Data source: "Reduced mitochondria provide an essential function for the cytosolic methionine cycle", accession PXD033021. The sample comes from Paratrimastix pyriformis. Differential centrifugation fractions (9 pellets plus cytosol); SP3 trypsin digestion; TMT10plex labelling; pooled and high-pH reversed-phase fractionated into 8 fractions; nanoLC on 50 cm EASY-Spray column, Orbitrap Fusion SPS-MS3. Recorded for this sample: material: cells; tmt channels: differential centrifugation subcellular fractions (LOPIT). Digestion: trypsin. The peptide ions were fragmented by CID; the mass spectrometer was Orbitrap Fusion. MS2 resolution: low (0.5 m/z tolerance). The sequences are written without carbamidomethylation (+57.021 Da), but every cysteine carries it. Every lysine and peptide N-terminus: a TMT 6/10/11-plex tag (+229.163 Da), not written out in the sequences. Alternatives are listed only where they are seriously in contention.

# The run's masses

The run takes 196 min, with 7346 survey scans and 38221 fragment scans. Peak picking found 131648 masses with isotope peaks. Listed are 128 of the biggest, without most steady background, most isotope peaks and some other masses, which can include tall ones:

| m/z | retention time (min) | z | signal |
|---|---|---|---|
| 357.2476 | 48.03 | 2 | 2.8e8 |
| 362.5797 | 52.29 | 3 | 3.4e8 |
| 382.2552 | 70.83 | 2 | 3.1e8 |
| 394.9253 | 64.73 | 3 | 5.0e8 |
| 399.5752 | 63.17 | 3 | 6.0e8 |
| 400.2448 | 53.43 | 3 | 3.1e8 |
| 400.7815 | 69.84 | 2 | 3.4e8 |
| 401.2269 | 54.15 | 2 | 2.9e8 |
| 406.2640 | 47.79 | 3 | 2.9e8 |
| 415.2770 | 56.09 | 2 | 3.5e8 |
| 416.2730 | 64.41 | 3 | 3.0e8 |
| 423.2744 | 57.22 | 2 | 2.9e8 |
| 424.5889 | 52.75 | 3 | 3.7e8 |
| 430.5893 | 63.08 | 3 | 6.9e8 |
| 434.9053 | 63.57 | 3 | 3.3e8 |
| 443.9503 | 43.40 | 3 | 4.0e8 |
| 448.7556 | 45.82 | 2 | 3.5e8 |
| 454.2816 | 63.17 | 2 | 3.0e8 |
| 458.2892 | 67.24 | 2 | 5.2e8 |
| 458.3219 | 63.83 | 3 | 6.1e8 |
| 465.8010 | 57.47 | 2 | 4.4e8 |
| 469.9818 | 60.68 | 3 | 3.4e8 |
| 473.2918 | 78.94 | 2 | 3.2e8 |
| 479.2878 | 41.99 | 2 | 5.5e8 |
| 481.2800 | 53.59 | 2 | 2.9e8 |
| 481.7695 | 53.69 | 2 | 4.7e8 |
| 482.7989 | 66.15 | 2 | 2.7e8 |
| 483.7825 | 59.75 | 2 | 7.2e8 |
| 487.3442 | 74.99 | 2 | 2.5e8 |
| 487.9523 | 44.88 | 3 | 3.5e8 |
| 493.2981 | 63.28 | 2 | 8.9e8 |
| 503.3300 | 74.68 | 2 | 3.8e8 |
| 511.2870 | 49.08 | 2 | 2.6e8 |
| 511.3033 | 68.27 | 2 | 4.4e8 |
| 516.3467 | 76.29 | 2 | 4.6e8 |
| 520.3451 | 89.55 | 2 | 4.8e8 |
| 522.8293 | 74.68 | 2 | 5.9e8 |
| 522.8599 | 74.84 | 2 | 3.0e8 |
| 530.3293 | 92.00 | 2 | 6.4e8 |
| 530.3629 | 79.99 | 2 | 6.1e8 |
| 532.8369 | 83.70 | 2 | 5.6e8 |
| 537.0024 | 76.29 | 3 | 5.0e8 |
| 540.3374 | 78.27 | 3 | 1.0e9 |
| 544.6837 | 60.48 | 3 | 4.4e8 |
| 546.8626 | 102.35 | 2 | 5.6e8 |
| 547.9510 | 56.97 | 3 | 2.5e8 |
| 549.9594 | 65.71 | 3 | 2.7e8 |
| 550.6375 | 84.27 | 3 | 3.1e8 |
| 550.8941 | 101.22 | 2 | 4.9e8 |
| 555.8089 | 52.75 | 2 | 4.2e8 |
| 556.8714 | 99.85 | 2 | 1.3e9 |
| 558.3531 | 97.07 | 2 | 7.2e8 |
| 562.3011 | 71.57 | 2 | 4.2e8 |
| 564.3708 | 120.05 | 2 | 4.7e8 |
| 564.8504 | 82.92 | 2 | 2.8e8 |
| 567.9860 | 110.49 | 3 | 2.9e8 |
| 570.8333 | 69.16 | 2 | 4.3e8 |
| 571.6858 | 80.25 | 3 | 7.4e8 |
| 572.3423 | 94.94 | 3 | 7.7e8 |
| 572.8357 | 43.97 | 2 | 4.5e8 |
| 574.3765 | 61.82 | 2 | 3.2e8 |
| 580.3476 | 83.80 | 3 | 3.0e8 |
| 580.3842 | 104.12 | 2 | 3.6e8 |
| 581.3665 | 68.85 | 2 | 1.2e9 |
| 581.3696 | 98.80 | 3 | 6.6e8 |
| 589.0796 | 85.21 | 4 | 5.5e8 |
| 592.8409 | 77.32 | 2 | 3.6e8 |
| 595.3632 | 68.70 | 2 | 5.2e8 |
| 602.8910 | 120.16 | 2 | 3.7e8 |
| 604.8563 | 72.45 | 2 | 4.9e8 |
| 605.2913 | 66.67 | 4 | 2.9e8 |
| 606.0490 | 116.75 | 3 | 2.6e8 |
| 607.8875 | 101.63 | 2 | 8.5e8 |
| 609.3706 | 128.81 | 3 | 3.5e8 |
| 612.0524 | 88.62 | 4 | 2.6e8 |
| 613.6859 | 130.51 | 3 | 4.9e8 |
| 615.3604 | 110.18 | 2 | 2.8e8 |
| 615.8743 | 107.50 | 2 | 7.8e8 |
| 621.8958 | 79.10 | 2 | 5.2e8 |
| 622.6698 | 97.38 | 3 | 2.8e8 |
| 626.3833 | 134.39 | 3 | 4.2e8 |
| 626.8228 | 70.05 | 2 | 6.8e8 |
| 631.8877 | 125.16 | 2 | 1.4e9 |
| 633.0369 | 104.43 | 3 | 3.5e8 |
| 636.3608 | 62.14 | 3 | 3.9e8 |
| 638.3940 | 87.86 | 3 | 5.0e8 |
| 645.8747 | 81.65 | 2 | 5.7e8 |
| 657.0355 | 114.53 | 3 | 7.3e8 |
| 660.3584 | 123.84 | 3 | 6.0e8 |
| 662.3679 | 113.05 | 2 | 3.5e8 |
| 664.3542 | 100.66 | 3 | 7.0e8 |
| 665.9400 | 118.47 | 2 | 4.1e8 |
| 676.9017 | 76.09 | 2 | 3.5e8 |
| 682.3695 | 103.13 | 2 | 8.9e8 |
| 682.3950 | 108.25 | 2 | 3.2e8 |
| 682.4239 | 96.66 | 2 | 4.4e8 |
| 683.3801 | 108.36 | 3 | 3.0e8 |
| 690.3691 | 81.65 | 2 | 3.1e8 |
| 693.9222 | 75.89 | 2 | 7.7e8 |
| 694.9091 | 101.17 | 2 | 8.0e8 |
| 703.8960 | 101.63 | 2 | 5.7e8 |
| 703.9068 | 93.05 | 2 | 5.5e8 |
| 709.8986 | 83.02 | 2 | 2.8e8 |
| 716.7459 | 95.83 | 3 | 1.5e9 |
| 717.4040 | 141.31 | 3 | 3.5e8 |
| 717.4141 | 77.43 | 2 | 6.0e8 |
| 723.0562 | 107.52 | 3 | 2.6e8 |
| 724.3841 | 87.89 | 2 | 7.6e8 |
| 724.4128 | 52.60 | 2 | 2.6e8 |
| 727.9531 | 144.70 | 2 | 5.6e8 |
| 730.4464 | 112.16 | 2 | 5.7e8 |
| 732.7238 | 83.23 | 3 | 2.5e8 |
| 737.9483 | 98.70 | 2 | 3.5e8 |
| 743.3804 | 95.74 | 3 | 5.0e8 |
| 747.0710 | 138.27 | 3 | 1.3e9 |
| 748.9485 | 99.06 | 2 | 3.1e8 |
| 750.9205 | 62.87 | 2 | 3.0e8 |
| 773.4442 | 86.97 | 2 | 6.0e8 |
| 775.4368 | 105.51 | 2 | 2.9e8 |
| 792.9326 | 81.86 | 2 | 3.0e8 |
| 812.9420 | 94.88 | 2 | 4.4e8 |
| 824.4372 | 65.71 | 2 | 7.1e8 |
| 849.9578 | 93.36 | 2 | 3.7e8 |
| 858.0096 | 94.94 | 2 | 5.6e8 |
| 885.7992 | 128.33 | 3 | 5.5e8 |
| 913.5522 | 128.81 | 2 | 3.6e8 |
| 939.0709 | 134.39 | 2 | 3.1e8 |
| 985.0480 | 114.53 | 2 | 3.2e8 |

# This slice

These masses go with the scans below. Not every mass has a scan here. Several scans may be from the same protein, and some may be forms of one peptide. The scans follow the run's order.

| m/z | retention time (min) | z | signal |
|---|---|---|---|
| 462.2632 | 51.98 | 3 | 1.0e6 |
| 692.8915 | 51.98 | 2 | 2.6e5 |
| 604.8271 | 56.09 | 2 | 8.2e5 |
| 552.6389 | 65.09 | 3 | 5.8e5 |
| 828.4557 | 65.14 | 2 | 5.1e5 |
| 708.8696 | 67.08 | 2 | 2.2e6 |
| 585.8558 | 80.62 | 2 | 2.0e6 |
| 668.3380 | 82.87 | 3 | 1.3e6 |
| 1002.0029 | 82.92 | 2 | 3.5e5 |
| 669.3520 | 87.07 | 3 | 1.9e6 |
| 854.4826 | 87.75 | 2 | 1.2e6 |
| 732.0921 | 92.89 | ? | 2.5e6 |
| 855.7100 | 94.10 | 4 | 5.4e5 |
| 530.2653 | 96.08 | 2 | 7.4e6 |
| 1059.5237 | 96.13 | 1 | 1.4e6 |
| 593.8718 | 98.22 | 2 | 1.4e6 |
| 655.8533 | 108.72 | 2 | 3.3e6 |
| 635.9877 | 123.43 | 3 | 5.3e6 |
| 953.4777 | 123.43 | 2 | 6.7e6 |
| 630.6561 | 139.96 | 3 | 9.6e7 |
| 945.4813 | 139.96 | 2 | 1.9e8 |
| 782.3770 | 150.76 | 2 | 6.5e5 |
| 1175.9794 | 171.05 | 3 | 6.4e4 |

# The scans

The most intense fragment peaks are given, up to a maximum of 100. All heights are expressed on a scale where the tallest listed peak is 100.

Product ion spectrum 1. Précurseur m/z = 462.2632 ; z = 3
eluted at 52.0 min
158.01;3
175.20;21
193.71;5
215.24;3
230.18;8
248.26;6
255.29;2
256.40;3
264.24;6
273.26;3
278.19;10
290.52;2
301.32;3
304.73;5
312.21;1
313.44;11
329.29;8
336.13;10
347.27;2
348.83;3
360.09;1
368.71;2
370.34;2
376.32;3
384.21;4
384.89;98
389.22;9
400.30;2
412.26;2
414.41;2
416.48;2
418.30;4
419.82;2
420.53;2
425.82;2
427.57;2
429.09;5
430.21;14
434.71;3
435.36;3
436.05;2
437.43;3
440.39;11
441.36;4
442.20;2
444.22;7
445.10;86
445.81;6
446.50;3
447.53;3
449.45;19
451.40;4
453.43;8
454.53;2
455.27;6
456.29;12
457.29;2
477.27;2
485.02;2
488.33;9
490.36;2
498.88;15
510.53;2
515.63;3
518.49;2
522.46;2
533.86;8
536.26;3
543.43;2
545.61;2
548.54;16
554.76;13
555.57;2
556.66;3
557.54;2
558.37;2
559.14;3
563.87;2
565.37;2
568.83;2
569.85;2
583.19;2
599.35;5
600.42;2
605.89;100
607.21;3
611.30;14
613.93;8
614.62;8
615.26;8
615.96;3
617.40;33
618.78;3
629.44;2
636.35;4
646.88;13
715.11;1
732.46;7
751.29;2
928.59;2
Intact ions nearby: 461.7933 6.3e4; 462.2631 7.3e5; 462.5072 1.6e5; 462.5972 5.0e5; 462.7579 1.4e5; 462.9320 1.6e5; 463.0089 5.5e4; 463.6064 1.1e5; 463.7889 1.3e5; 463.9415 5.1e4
Sequence: RAPVDEVVDR
Confidence: firm
Not ruled out: none
From: Uncharacterized protein (PAPYR_306, A0ABQ8UX58)
Marked peaks:
  175.20 y(1)
  384.89 b(5)^2
  389.22 y(3)
  440.39 b(2)-NH3 or b(6)-H2O^2
  449.45 b(6)^2
  488.33 y(4)
  498.88 b(7)^2
  548.54 b(8)^2
  605.89 b(9)^2
  617.40 y(5)
  732.46 y(6)

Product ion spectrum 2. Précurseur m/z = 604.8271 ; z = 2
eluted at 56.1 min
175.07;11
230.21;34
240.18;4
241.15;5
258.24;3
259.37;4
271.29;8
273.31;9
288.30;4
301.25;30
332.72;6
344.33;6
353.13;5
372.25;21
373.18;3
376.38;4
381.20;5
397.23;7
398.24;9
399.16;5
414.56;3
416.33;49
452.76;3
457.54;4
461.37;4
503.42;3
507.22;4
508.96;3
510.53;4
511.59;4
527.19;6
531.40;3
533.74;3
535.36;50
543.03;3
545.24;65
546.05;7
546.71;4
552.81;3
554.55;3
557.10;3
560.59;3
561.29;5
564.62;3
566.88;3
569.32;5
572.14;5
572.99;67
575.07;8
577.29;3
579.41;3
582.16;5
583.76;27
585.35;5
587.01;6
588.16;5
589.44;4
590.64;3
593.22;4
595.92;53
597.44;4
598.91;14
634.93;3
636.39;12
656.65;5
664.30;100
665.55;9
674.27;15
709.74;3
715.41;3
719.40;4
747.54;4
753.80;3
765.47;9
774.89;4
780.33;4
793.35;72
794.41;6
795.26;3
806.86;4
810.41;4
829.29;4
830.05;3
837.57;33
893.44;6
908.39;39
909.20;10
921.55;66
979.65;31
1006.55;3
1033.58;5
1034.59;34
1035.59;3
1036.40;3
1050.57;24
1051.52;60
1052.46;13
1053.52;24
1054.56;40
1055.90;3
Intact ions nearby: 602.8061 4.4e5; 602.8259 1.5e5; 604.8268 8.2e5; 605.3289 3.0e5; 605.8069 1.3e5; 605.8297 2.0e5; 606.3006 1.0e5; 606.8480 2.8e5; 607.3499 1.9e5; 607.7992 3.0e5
Sequence: AAYEEQLR
Confidence: firm
Not ruled out: none
From: Uncharacterized protein (PAPYR_306, A0ABQ8UX58)
Marked peaks:
  175.07 y(1)
  271.29 y(2)-NH3
  273.31 a(1) or y(4)^2
  288.30 y(2)
  301.25 b(1)
  344.33 a(2)
  372.25 b(2)
  373.18 b(2) 13C
  398.24 y(3)-H2O
  416.33 y(3)
  507.22 a(3)
  535.36 b(3)
  545.24 y(4)
  546.05 y(4) 13C
  595.92 precursor-H2O^2
  636.39 a(4)
  664.30 b(4)
  674.27 y(5)
  765.47 a(5)
  793.35 b(5)
  794.41 b(5) 13C
  837.57 y(6)
  908.39 y(7)
  909.20 y(7) 13C
  921.55 b(6)
  1034.59 b(7)
  1035.59 b(7) 13C

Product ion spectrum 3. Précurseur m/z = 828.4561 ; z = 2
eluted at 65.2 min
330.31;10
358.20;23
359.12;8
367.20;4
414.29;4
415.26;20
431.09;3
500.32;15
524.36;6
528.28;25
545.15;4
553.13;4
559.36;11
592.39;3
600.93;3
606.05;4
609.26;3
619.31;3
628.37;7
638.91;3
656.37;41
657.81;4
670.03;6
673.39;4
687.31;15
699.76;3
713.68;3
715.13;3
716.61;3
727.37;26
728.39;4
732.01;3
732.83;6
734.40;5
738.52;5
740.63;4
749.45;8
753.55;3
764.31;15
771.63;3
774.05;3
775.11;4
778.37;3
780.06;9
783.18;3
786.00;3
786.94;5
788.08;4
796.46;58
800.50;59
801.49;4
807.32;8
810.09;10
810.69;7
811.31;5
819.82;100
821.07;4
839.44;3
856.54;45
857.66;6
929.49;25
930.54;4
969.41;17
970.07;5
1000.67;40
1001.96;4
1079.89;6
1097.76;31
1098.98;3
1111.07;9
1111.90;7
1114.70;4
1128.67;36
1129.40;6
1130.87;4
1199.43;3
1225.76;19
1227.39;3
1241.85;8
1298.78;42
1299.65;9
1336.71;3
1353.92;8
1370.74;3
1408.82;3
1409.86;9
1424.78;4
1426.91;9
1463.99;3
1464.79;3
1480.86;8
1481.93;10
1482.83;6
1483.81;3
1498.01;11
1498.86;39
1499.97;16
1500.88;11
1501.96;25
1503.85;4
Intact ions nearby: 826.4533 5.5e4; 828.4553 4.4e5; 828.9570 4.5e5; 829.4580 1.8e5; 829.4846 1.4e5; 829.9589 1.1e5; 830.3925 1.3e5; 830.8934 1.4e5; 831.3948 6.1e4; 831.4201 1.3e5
Sequence: QGLQAELQQQQR
Confidence: firm
Not ruled out: none
From: Uncharacterized protein (PAPYR_306, A0ABQ8UX58)
Marked peaks:
  330.31 a(1)
  358.20 b(1)
  359.12 b(1) 13C
  414.29 y(3)-NH3
  415.26 b(2)
  500.32 a(3)
  528.28 b(3)
  559.36 y(4)
  628.37 a(4)
  656.37 b(4)
  687.31 y(5)
  727.37 b(5)
  728.39 b(5) 13C
  800.50 y(6)
  801.49 y(6) 13C
  819.82 precursor-H2O^2
  839.44 b(6)-NH3
  856.54 b(6)
  857.66 b(6) 13C
  929.49 y(7)
  930.54 y(7) 13C
  969.41 b(7)
  1000.67 y(8)
  1097.76 b(8)
  1128.67 y(9)
  1225.76 b(9)
  1298.78 y(11)
  1299.65 y(11) 13C
  1336.71 b(10)-NH3
  1353.92 b(10)
  1464.79 b(11)-NH3
  1481.93 b(11)
  1482.83 b(11) 13C

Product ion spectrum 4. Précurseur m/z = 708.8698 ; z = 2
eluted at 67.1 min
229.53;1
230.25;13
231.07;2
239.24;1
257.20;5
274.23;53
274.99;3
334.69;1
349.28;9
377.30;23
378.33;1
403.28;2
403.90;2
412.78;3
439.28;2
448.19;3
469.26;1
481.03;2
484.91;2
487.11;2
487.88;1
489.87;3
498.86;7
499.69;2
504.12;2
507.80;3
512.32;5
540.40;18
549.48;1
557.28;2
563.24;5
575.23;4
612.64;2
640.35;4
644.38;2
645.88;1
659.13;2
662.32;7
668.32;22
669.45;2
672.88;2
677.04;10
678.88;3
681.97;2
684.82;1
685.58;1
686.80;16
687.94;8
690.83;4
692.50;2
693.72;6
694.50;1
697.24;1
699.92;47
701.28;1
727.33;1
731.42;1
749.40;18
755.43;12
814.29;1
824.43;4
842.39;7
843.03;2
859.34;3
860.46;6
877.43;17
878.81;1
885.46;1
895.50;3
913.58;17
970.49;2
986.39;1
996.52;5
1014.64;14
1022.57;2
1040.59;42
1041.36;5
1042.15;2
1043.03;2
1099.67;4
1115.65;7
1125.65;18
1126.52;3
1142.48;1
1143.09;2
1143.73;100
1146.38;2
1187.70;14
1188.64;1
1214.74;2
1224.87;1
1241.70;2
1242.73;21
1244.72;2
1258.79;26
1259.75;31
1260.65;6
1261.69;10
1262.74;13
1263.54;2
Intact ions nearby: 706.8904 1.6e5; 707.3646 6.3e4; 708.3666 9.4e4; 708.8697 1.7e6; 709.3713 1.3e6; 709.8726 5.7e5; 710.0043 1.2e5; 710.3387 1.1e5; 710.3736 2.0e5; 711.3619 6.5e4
Sequence: FYQSSATEVR
Confidence: firm
Not ruled out: none
From: Uncharacterized protein (PAPYR_4589, A0ABQ8UQA8)
Marked peaks:
  257.20 y(2)-NH3
  274.23 y(2)
  349.28 a(1)
  377.30 b(1)
  378.33 b(1) 13C
  403.28 y(3)
  540.40 b(2)
  640.35 a(3)
  662.32 y(6)
  668.32 b(3)
  669.45 b(3) 13C
  699.92 precursor-H2O^2
  749.40 y(7)
  755.43 b(4)
  824.43 b(5)-H2O
  842.39 b(5)
  860.46 y(8)-NH3
  877.43 y(8)
  895.50 b(6)-H2O
  913.58 b(6)
  996.52 b(7)-H2O
  1014.64 b(7)
  1022.57 y(9)-H2O
  1040.59 y(9)
  1115.65 a(8)
  1125.65 b(8)-H2O
  1143.73 b(8)
  1214.74 a(9)
  1242.73 b(9)

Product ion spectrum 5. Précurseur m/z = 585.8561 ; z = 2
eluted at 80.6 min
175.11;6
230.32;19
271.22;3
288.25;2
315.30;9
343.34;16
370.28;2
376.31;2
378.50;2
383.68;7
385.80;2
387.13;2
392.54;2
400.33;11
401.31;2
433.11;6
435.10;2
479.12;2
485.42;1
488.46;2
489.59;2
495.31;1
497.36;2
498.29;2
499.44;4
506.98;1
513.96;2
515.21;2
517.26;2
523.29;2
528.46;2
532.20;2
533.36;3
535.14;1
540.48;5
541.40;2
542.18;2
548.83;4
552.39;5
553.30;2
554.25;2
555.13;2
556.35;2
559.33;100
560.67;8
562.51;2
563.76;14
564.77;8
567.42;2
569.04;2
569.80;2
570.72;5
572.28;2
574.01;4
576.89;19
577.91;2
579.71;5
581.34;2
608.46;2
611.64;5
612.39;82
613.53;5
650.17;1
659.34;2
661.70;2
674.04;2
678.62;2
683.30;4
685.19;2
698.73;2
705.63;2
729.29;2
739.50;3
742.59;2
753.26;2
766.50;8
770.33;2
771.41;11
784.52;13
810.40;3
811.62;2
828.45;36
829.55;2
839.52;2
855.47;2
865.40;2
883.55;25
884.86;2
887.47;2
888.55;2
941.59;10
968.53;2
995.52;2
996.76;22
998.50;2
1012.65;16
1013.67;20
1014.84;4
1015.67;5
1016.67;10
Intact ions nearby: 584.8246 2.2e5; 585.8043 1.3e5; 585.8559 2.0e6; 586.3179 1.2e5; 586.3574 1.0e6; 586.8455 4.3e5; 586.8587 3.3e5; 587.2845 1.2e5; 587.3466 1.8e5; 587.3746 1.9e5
Sequence: LGPDATVIR
Confidence: firm
Not ruled out: none
From: Uncharacterized protein (PAPYR_4589, A0ABQ8UQA8)
Marked peaks:
  175.11 y(1)
  315.30 a(1)
  343.34 b(1)
  400.33 b(2)
  401.31 b(2) 13C
  559.33 y(5)
  576.89 precursor-H2O^2
  612.39 b(4)
  613.53 b(4) 13C
  766.50 b(6)-H2O
  771.41 y(7)
  784.52 b(6)
  810.40 y(8)-H2O
  828.45 y(8)
  829.55 y(8) 13C
  883.55 b(7)
  996.76 b(8)

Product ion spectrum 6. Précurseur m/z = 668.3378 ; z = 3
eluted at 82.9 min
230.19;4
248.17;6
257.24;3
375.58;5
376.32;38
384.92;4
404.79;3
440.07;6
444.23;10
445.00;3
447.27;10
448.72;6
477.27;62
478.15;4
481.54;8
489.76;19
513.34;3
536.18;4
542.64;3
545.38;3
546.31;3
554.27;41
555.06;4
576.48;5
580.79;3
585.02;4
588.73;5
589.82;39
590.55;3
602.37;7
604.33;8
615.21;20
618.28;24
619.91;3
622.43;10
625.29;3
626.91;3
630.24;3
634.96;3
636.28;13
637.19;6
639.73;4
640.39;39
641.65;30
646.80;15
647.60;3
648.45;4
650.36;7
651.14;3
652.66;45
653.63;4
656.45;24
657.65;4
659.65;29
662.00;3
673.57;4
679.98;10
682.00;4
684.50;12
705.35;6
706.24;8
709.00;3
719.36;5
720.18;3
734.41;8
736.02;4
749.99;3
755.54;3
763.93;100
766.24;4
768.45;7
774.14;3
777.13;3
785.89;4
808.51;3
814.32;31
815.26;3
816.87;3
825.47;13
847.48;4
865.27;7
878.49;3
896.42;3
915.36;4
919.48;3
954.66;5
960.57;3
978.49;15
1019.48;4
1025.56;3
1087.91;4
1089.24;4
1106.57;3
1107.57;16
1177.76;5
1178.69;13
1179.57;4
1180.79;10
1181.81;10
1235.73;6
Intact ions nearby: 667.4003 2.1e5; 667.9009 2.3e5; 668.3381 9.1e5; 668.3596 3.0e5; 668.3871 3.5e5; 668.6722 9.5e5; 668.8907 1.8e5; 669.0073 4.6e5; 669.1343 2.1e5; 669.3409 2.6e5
Sequence: SCVECIEAGQYTK
Confidence: firm
Not ruled out: none
From: Isocitrate dehydrogenase [NADP] (PAPYR_1538, A0ABQ8USP9)
Marked peaks:
  376.32 y(1)
  477.27 b(2) or y(2)
  489.76 b(6)^2
  513.34 y(7)^2
  554.27 b(7)^2
  589.82 b(8)^2
  618.28 b(9)^2
  622.43 y(3)-H2O
  640.39 y(3)
  705.35 b(4)
  763.93 y(11)^2 or b(11)^2
  768.45 y(4)
  808.51 y(5)-NH3
  814.32 b(12)^2
  825.47 y(5)
  978.49 b(6)
  1025.56 y(7)
  1107.57 b(7)
  1178.69 b(8)
  1179.57 b(8) 13C
  1235.73 b(9)

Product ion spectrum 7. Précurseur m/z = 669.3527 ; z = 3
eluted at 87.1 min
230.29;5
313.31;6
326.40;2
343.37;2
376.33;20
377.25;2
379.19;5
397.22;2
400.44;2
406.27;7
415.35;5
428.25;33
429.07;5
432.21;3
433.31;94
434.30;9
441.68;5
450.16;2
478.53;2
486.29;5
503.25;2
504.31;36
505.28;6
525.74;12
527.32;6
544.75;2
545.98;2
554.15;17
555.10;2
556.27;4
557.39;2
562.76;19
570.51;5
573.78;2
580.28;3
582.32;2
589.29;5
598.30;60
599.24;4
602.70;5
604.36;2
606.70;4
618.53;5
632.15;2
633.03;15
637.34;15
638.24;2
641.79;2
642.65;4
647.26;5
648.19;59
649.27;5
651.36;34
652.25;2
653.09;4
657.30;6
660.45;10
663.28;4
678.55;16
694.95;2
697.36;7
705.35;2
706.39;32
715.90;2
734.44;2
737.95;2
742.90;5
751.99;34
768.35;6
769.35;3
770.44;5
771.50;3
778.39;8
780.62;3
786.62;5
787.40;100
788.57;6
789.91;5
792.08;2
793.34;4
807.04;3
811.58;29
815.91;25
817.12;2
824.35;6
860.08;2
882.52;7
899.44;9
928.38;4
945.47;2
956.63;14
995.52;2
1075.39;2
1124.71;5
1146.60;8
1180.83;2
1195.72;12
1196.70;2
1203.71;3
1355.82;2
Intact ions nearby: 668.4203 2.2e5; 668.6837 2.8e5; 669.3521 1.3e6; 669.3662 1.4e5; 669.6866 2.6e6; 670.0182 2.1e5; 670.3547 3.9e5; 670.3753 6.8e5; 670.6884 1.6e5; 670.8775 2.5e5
Sequence: unidentified

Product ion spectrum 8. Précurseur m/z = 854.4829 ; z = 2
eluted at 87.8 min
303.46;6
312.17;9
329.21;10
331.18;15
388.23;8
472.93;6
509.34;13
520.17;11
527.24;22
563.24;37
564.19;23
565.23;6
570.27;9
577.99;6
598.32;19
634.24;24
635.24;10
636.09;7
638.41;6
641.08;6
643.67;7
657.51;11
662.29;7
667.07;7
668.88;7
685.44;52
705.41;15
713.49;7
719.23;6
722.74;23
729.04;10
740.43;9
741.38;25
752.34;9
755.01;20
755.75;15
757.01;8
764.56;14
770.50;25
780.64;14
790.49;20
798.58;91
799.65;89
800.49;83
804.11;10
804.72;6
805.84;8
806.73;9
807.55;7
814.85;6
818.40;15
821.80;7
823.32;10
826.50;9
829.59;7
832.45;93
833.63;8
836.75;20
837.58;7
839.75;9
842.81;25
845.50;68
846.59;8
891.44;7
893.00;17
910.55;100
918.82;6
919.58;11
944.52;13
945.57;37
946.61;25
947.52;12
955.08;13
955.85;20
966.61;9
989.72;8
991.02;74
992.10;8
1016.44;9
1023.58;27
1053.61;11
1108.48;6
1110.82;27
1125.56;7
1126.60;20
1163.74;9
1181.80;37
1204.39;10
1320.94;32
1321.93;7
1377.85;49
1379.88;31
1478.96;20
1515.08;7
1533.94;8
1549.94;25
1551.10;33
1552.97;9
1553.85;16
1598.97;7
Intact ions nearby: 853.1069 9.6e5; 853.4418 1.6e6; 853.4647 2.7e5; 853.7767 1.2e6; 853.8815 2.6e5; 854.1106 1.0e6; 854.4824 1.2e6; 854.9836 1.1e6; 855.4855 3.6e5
Sequence: TGPLSLPASQPTPGR
Confidence: firm
Not ruled out: none
From: Uncharacterized protein (PAPYR_4589, A0ABQ8UQA8)
Marked peaks:
  303.46 a(1)
  329.21 y(3)
  331.18 b(1)
  388.23 b(2)
  509.34 y(5)-H2O
  527.24 y(5)
  598.32 b(4)
  638.41 y(6)-NH3
  657.51 a(5)
  685.44 b(5)
  770.50 a(6)
  780.64 b(6)-H2O
  798.58 b(6)
  845.50 precursor-H2O^2
  910.55 y(9)
  966.61 b(8)
  1023.58 y(10)
  1053.61 b(9)
  1110.82 y(11)
  1163.74 b(10)-H2O
  1181.80 b(10)
  1320.94 y(13)
  1321.93 y(13) 13C
  1377.85 y(14)
  1379.88 b(12)
  1533.94 b(14)

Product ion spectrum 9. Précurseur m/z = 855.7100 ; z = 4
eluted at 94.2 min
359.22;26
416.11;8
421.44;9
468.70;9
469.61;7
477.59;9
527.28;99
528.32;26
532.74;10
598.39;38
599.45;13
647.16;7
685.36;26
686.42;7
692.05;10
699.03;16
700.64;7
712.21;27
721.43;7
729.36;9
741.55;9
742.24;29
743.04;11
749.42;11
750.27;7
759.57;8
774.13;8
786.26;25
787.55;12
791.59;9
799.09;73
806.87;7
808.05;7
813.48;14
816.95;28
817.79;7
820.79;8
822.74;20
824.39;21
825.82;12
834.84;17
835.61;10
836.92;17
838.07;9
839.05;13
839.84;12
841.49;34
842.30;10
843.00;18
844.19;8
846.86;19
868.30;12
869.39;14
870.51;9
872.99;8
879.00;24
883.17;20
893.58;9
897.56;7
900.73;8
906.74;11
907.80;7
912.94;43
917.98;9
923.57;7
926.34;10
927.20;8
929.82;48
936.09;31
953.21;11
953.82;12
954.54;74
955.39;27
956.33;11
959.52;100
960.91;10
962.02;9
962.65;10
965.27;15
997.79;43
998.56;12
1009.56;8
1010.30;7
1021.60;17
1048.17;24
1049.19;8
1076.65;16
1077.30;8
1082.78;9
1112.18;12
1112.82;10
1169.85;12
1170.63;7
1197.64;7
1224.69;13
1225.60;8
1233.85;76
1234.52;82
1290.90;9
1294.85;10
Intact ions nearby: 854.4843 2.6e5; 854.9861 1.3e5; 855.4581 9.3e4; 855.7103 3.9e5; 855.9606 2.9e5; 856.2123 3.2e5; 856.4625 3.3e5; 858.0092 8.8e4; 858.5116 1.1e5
Sequence: SLLAQVPADDKPASAATGADQPATSAPAPSR
Confidence: firm
Not ruled out: none
From: Uncharacterized protein (PAPYR_4589, A0ABQ8UQA8)
Marked peaks:
  359.22 y(3)
  527.28 y(5)
  528.32 y(5) 13C
  598.39 y(6)
  599.45 y(6) 13C
  685.36 y(7)
  686.42 y(7) 13C
  749.42 y(16)^2
  786.26 y(8)
  799.09 b(11)^2
  841.49 b(6)
  842.30 b(6) 13C
  883.17 b(13)^2
  912.94 y(20)^2
  936.09 y(27)^3
  953.21 b(15)-H2O^2
  954.54 y(10)
  955.39 y(10) 13C
  997.79 b(16)^2 or y(29)^3
  1009.56 b(8)
  1048.17 b(17)^2
  1076.65 b(18)^2
  1112.18 b(19)^2
  1169.85 b(20)^2
  1233.85 b(21)^2

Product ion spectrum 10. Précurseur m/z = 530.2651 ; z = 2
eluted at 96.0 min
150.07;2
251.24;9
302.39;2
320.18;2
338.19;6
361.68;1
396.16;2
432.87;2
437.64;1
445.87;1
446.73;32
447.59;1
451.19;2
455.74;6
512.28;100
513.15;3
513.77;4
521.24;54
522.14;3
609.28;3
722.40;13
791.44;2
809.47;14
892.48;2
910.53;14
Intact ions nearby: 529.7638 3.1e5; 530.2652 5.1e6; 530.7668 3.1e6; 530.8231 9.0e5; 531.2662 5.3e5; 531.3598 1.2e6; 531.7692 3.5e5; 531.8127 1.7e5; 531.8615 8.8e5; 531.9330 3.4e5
Sequence: SEYLSTM
Confidence: firm
Not ruled out: none
From: Isocitrate dehydrogenase [NADP] (PAPYR_1538, A0ABQ8USP9)
Marked peaks:
  150.07 y(1)
  251.24 y(2)
  320.18 y(3)-H2O
  338.19 y(3)
  521.24 precursor-H2O^2
  609.28 b(3)
  722.40 b(4)
  791.44 b(5)-H2O
  809.47 b(5)
  892.48 b(6)-H2O
  910.53 b(6)

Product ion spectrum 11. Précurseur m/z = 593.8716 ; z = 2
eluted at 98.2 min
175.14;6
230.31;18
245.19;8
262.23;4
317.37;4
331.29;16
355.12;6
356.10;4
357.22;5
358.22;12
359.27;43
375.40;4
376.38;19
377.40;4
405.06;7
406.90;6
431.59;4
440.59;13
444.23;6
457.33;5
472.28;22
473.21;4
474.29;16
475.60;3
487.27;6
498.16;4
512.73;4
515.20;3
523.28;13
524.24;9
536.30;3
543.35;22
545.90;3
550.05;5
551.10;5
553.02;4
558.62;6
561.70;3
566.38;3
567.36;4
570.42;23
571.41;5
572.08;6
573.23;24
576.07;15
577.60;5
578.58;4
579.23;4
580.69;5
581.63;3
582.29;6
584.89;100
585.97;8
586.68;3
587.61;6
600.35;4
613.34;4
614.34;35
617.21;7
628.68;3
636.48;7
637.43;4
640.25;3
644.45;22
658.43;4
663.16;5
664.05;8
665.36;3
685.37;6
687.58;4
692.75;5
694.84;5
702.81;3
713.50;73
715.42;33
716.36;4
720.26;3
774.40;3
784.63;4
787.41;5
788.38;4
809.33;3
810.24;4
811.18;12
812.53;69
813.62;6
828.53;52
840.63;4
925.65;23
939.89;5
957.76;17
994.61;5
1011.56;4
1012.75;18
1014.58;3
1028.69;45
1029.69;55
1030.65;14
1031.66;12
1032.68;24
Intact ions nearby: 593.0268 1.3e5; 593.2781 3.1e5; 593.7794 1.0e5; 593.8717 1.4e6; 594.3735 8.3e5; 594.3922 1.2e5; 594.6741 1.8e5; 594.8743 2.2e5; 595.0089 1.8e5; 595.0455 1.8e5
Sequence: ELAAVVLSR
Confidence: firm
Not ruled out: none
From: Uncharacterized protein (PAPYR_4589, A0ABQ8UQA8)
Marked peaks:
  175.14 y(1)
  245.19 y(2)-NH3
  262.23 y(2)
  331.29 a(1)
  357.22 y(3)-H2O
  358.22 y(3)-NH3 or y(7)^2
  359.27 b(1)
  375.40 y(3)
  444.23 a(2)
  457.33 y(4)-NH3
  472.28 b(2)
  473.21 b(2) 13C
  474.29 y(4)
  543.35 b(3)
  584.89 precursor-H2O^2
  614.34 b(4)
  644.45 y(6)
  713.50 b(5)
  715.42 y(7)
  716.36 y(7) 13C
  812.53 b(6)
  813.62 b(6) 13C
  828.53 y(8)
  925.65 b(7)
  994.61 b(8)-H2O
  1012.75 b(8)

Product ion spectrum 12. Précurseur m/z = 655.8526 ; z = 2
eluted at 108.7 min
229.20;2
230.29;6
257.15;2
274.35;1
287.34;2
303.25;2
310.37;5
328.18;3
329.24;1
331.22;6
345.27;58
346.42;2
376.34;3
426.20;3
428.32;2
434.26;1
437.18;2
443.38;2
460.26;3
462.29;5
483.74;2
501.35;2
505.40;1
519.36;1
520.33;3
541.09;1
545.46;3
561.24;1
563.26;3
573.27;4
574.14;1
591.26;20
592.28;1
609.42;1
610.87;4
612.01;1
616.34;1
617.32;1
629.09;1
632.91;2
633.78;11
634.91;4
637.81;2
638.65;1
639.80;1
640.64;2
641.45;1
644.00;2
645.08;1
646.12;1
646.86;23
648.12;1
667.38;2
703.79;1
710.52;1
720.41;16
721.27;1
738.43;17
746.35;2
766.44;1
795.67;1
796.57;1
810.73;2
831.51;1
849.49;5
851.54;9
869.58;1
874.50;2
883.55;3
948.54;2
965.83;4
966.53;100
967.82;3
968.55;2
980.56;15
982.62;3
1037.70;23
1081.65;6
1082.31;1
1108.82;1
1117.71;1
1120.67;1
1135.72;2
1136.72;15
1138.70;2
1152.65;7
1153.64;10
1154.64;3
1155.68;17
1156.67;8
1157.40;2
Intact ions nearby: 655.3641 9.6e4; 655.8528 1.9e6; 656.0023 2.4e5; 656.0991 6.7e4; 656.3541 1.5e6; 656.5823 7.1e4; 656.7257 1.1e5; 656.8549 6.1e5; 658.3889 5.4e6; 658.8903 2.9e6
Sequence: TMEFLDAVR
Confidence: firm
Not ruled out: none
From: Isocitrate dehydrogenase [NADP] (PAPYR_1538, A0ABQ8USP9)
Marked peaks:
  328.18 y(3)-NH3
  331.22 b(1)
  345.27 y(3)
  460.26 y(4)
  462.29 b(2)
  563.26 a(3)
  591.26 b(3)
  592.28 b(3) 13C
  646.86 precursor-H2O^2
  720.41 y(6)
  721.27 y(6) 13C
  738.43 b(4)
  849.49 y(7)
  851.54 b(5)
  966.53 b(6)
  980.56 y(8)
  1037.70 b(7)
  1136.72 b(8)

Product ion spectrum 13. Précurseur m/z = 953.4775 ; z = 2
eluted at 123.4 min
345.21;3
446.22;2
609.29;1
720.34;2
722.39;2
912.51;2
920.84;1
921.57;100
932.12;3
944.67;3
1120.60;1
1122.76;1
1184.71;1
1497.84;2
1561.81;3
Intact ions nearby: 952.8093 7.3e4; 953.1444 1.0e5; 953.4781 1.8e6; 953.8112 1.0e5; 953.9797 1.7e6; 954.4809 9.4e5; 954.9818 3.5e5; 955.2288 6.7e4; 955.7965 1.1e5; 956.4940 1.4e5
Against scan 12, the neutral mass is about 595.25 Da heavier. Recurring here: scan 12's y(3) and y(6). Shifted by that mass: scan 12's b(6) to 1561.81 (b(11) here).
Sequence: SEYLSTM[Oxidation]EFLDAVR
Confidence: good
Not ruled out: none
From: Isocitrate dehydrogenase [NADP] (PAPYR_1538, A0ABQ8USP9)
Marked peaks:
  345.21 y(3)
  446.22 b(2)
  609.29 b(3)
  720.34 y(6)
  722.39 b(4)
  944.67 precursor-H2O^2
  1561.81 b(11)

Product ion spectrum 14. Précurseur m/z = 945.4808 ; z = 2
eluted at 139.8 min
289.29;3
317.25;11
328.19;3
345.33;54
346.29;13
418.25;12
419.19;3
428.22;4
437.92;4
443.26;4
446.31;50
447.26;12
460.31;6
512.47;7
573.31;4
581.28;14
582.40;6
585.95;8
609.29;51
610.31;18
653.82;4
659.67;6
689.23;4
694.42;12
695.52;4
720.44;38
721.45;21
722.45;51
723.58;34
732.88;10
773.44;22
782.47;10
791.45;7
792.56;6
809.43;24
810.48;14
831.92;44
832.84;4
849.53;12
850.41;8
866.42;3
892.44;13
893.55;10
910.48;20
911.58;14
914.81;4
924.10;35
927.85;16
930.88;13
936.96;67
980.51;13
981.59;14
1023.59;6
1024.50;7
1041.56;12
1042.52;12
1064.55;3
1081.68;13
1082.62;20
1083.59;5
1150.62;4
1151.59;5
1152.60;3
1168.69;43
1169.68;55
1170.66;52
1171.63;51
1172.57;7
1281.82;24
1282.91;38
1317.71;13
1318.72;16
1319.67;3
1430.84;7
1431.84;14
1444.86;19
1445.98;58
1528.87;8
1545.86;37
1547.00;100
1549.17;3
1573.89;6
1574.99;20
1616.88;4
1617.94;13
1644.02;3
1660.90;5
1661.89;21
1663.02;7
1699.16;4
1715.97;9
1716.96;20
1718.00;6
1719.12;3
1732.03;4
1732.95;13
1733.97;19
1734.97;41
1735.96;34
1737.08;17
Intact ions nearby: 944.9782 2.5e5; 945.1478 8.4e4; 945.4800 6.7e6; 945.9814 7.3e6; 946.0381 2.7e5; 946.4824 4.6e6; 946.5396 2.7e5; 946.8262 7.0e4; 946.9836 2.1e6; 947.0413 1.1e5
Compared with scan 13, this peptide measures about 15.99 Da lighter. Recurring here: scan 13's b(2), b(3), b(4), y(3) and y(6). Moved by the same mass: scan 13's b(11) to 1545.86.
Sequence: SEYLSTMEFLDAVR
Confidence: firm
Not ruled out: none
From: Isocitrate dehydrogenase [NADP] (PAPYR_1538, A0ABQ8USP9)
Marked peaks:
  289.29 a(1)
  317.25 b(1)
  328.19 y(3)-NH3
  345.33 y(3)
  418.25 a(2)
  428.22 b(2)-H2O
  443.26 y(4)-NH3
  446.31 b(2)
  447.26 b(2) 13C
  460.31 y(4)
  573.31 y(5)
  581.28 a(3)
  609.29 b(3)
  610.31 b(3) 13C
  694.42 a(4)
  720.44 y(6)
  721.45 y(6) 13C
  722.45 b(4)
  791.45 b(5)-H2O
  809.43 b(5)
  810.48 b(5) 13C
  849.53 y(7)
  850.41 y(7) 13C
  892.44 b(6)-H2O
  910.48 b(6)
  911.58 b(6) 13C
  936.96 precursor-H2O^2
  980.51 y(8)
  1023.59 b(7)-H2O
  1041.56 b(7)
  1064.55 y(9)-NH3
  1081.68 y(9)
  1150.62 y(10)-H2O
  1151.59 y(10)-NH3
  1168.69 y(10)
  1281.82 y(11)
  1317.71 b(9)
  1430.84 b(10)
  1444.86 y(12)
  1545.86 b(11)
  1573.89 y(13)
  1616.88 b(12)
  1715.97 b(13)

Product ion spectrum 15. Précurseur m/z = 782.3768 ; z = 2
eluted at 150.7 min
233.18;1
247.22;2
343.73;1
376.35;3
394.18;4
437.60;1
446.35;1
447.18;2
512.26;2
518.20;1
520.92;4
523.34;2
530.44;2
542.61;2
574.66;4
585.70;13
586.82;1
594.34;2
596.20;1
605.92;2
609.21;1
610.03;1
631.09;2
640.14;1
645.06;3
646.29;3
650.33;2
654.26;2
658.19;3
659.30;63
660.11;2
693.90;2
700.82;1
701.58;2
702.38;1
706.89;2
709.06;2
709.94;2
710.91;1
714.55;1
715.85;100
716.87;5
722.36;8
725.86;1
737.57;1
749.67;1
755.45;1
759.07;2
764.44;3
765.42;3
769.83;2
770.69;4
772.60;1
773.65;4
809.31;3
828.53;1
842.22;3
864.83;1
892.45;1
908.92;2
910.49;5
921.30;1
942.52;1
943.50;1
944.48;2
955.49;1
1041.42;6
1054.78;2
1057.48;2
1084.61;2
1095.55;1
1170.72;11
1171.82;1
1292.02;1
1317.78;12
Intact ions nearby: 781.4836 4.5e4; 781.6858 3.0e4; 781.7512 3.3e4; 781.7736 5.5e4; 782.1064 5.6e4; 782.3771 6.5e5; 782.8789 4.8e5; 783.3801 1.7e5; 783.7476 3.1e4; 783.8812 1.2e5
Compared with scan 14, the neutral mass is about 326.21 Da lighter. Recurring here: scan 14's b(4), b(5), b(6), b(7) and b(9). Shifted by that mass: that scan's y(5) to 247.22 (y(2) here), y(6) to 394.18 (y(3) here), y(7) to 523.34 (y(4) here), y(10) to 842.22 (y(7) here).
Sequence: SEYLSTMEFLD
Confidence: firm
Not ruled out: none
From: Isocitrate dehydrogenase [NADP] (PAPYR_1538, A0ABQ8USP9)
Marked peaks:
  247.22 y(2)
  376.35 y(3)-H2O
  394.18 y(3)
  523.34 y(4)
  722.36 b(4)
  809.31 b(5)
  842.22 y(7)
  910.49 b(6)
  1041.42 b(7)
  1170.72 b(8)
  1171.82 b(8) 13C
  1317.78 b(9)

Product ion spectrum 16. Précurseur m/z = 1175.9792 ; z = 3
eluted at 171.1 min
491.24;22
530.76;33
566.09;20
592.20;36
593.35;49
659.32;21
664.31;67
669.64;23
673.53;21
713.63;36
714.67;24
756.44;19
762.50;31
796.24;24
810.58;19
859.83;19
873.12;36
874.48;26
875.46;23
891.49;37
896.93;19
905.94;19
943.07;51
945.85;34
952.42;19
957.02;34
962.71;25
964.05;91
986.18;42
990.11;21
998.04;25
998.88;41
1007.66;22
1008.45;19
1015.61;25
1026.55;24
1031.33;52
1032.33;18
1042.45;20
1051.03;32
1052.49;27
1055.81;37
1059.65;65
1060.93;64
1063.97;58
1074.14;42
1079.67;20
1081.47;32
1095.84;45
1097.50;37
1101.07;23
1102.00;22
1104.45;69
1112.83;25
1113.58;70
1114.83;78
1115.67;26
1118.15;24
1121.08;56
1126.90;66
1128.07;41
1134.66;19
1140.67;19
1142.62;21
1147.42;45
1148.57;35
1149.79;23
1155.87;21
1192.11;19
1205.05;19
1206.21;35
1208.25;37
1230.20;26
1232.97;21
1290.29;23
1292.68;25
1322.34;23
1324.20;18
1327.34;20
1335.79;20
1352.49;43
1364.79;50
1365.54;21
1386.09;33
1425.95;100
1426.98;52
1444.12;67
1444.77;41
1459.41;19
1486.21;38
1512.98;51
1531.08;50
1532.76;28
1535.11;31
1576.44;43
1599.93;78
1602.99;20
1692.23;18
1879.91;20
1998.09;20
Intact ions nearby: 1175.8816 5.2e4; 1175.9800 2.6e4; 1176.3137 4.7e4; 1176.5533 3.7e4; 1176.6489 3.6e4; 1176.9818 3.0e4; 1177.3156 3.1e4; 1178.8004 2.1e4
Sequence: SGLLAGQEQAAAVSSPLWSPAVLGDLSDSLK
Confidence: fair
Not ruled out: none
From: Uncharacterized protein (PAPYR_4589, A0ABQ8UQA8), if the peptide is right
Marked peaks:
  673.53 y(4)-H2O
  891.49 y(6)
  905.94 b(17)^2
  964.05 y(16)^2
  998.88 b(18)^2
  1007.66 y(17)^2
  1042.45 b(19)^2 or y(18)-H2O^2
  1051.03 y(18)^2
  1063.97 y(8)
  1101.07 y(19)^2
  1113.58 b(9)
  1335.79 y(24)^2
  1425.95 b(13)
  1426.98 b(13) 13C
  1444.12 y(12)
  1512.98 b(14)
  1531.08 y(13)
  1599.93 b(15)

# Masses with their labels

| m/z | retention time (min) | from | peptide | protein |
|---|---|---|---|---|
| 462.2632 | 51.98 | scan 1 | RAPVDEVVDR | Uncharacterized protein (A0ABQ8UX58) |
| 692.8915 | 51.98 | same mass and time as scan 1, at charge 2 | RAPVDEVVDR | Uncharacterized protein (A0ABQ8UX58) |
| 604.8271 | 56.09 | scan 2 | AAYEEQLR | Uncharacterized protein (A0ABQ8UX58) |
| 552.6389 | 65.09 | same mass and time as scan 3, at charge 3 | QGLQAELQQQQR | Uncharacterized protein (A0ABQ8UX58) |
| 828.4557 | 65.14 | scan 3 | QGLQAELQQQQR | Uncharacterized protein (A0ABQ8UX58) |
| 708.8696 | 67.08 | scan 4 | FYQSSATEVR | Uncharacterized protein (A0ABQ8UQA8) |
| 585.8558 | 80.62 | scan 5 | LGPDATVIR | Uncharacterized protein (A0ABQ8UQA8) |
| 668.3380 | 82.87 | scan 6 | SCVECIEAGQYTK | Isocitrate dehydrogenase [NADP] (A0ABQ8USP9) |
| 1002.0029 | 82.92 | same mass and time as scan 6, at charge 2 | SCVECIEAGQYTK | Isocitrate dehydrogenase [NADP] (A0ABQ8USP9) |
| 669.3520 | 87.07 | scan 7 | unknown | - |
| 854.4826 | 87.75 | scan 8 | TGPLSLPASQPTPGR | Uncharacterized protein (A0ABQ8UQA8) |
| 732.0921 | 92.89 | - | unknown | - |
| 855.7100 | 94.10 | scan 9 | SLLAQVPADDKPASAATGADQPATSAPAPSR | Uncharacterized protein (A0ABQ8UQA8) |
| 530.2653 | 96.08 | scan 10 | SEYLSTM | Isocitrate dehydrogenase [NADP] (A0ABQ8USP9) |
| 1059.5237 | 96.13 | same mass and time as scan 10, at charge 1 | SEYLSTM | Isocitrate dehydrogenase [NADP] (A0ABQ8USP9) |
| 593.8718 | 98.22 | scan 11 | ELAAVVLSR | Uncharacterized protein (A0ABQ8UQA8) |
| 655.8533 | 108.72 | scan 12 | TMEFLDAVR | Isocitrate dehydrogenase [NADP] (A0ABQ8USP9) |
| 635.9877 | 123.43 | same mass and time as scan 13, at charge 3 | SEYLSTM[Oxidation]EFLDAVR | Isocitrate dehydrogenase [NADP] (A0ABQ8USP9) |
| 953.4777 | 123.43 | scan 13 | SEYLSTM[Oxidation]EFLDAVR | Isocitrate dehydrogenase [NADP] (A0ABQ8USP9) |
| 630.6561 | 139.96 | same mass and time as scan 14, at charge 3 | SEYLSTMEFLDAVR | Isocitrate dehydrogenase [NADP] (A0ABQ8USP9) |
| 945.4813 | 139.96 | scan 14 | SEYLSTMEFLDAVR | Isocitrate dehydrogenase [NADP] (A0ABQ8USP9) |
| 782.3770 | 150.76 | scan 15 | SEYLSTMEFLD | Isocitrate dehydrogenase [NADP] (A0ABQ8USP9) |
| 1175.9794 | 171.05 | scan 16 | SGLLAGQEQAAAVSSPLWSPAVLGDLSDSLK (uncertain) | Uncharacterized protein (A0ABQ8UQA8), if the peptide is right |

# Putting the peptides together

- Scans 1, 2 and 3: 3 peptides of Uncharacterized protein (PAPYR_306, A0ABQ8UX58). These scans cover residues 494-503, 569-580 and 605-612 of its 728 residues.
- Scans 4, 5, 8, 9 and 11: 5 peptides of Uncharacterized protein (PAPYR_4589, A0ABQ8UQA8). These scans cover residues 475-484, 1332-1346, 1395-1403, 2743-2751 and 3223-3253 of its 3415 residues. Scan 16 may belong here too.
- Scans 6, 10, 12, 13, 14 and 15: 5 peptides of Isocitrate dehydrogenase [NADP] (PAPYR_1538, A0ABQ8USP9). These scans cover residues 363-375 and 390-403 of its 415 residues.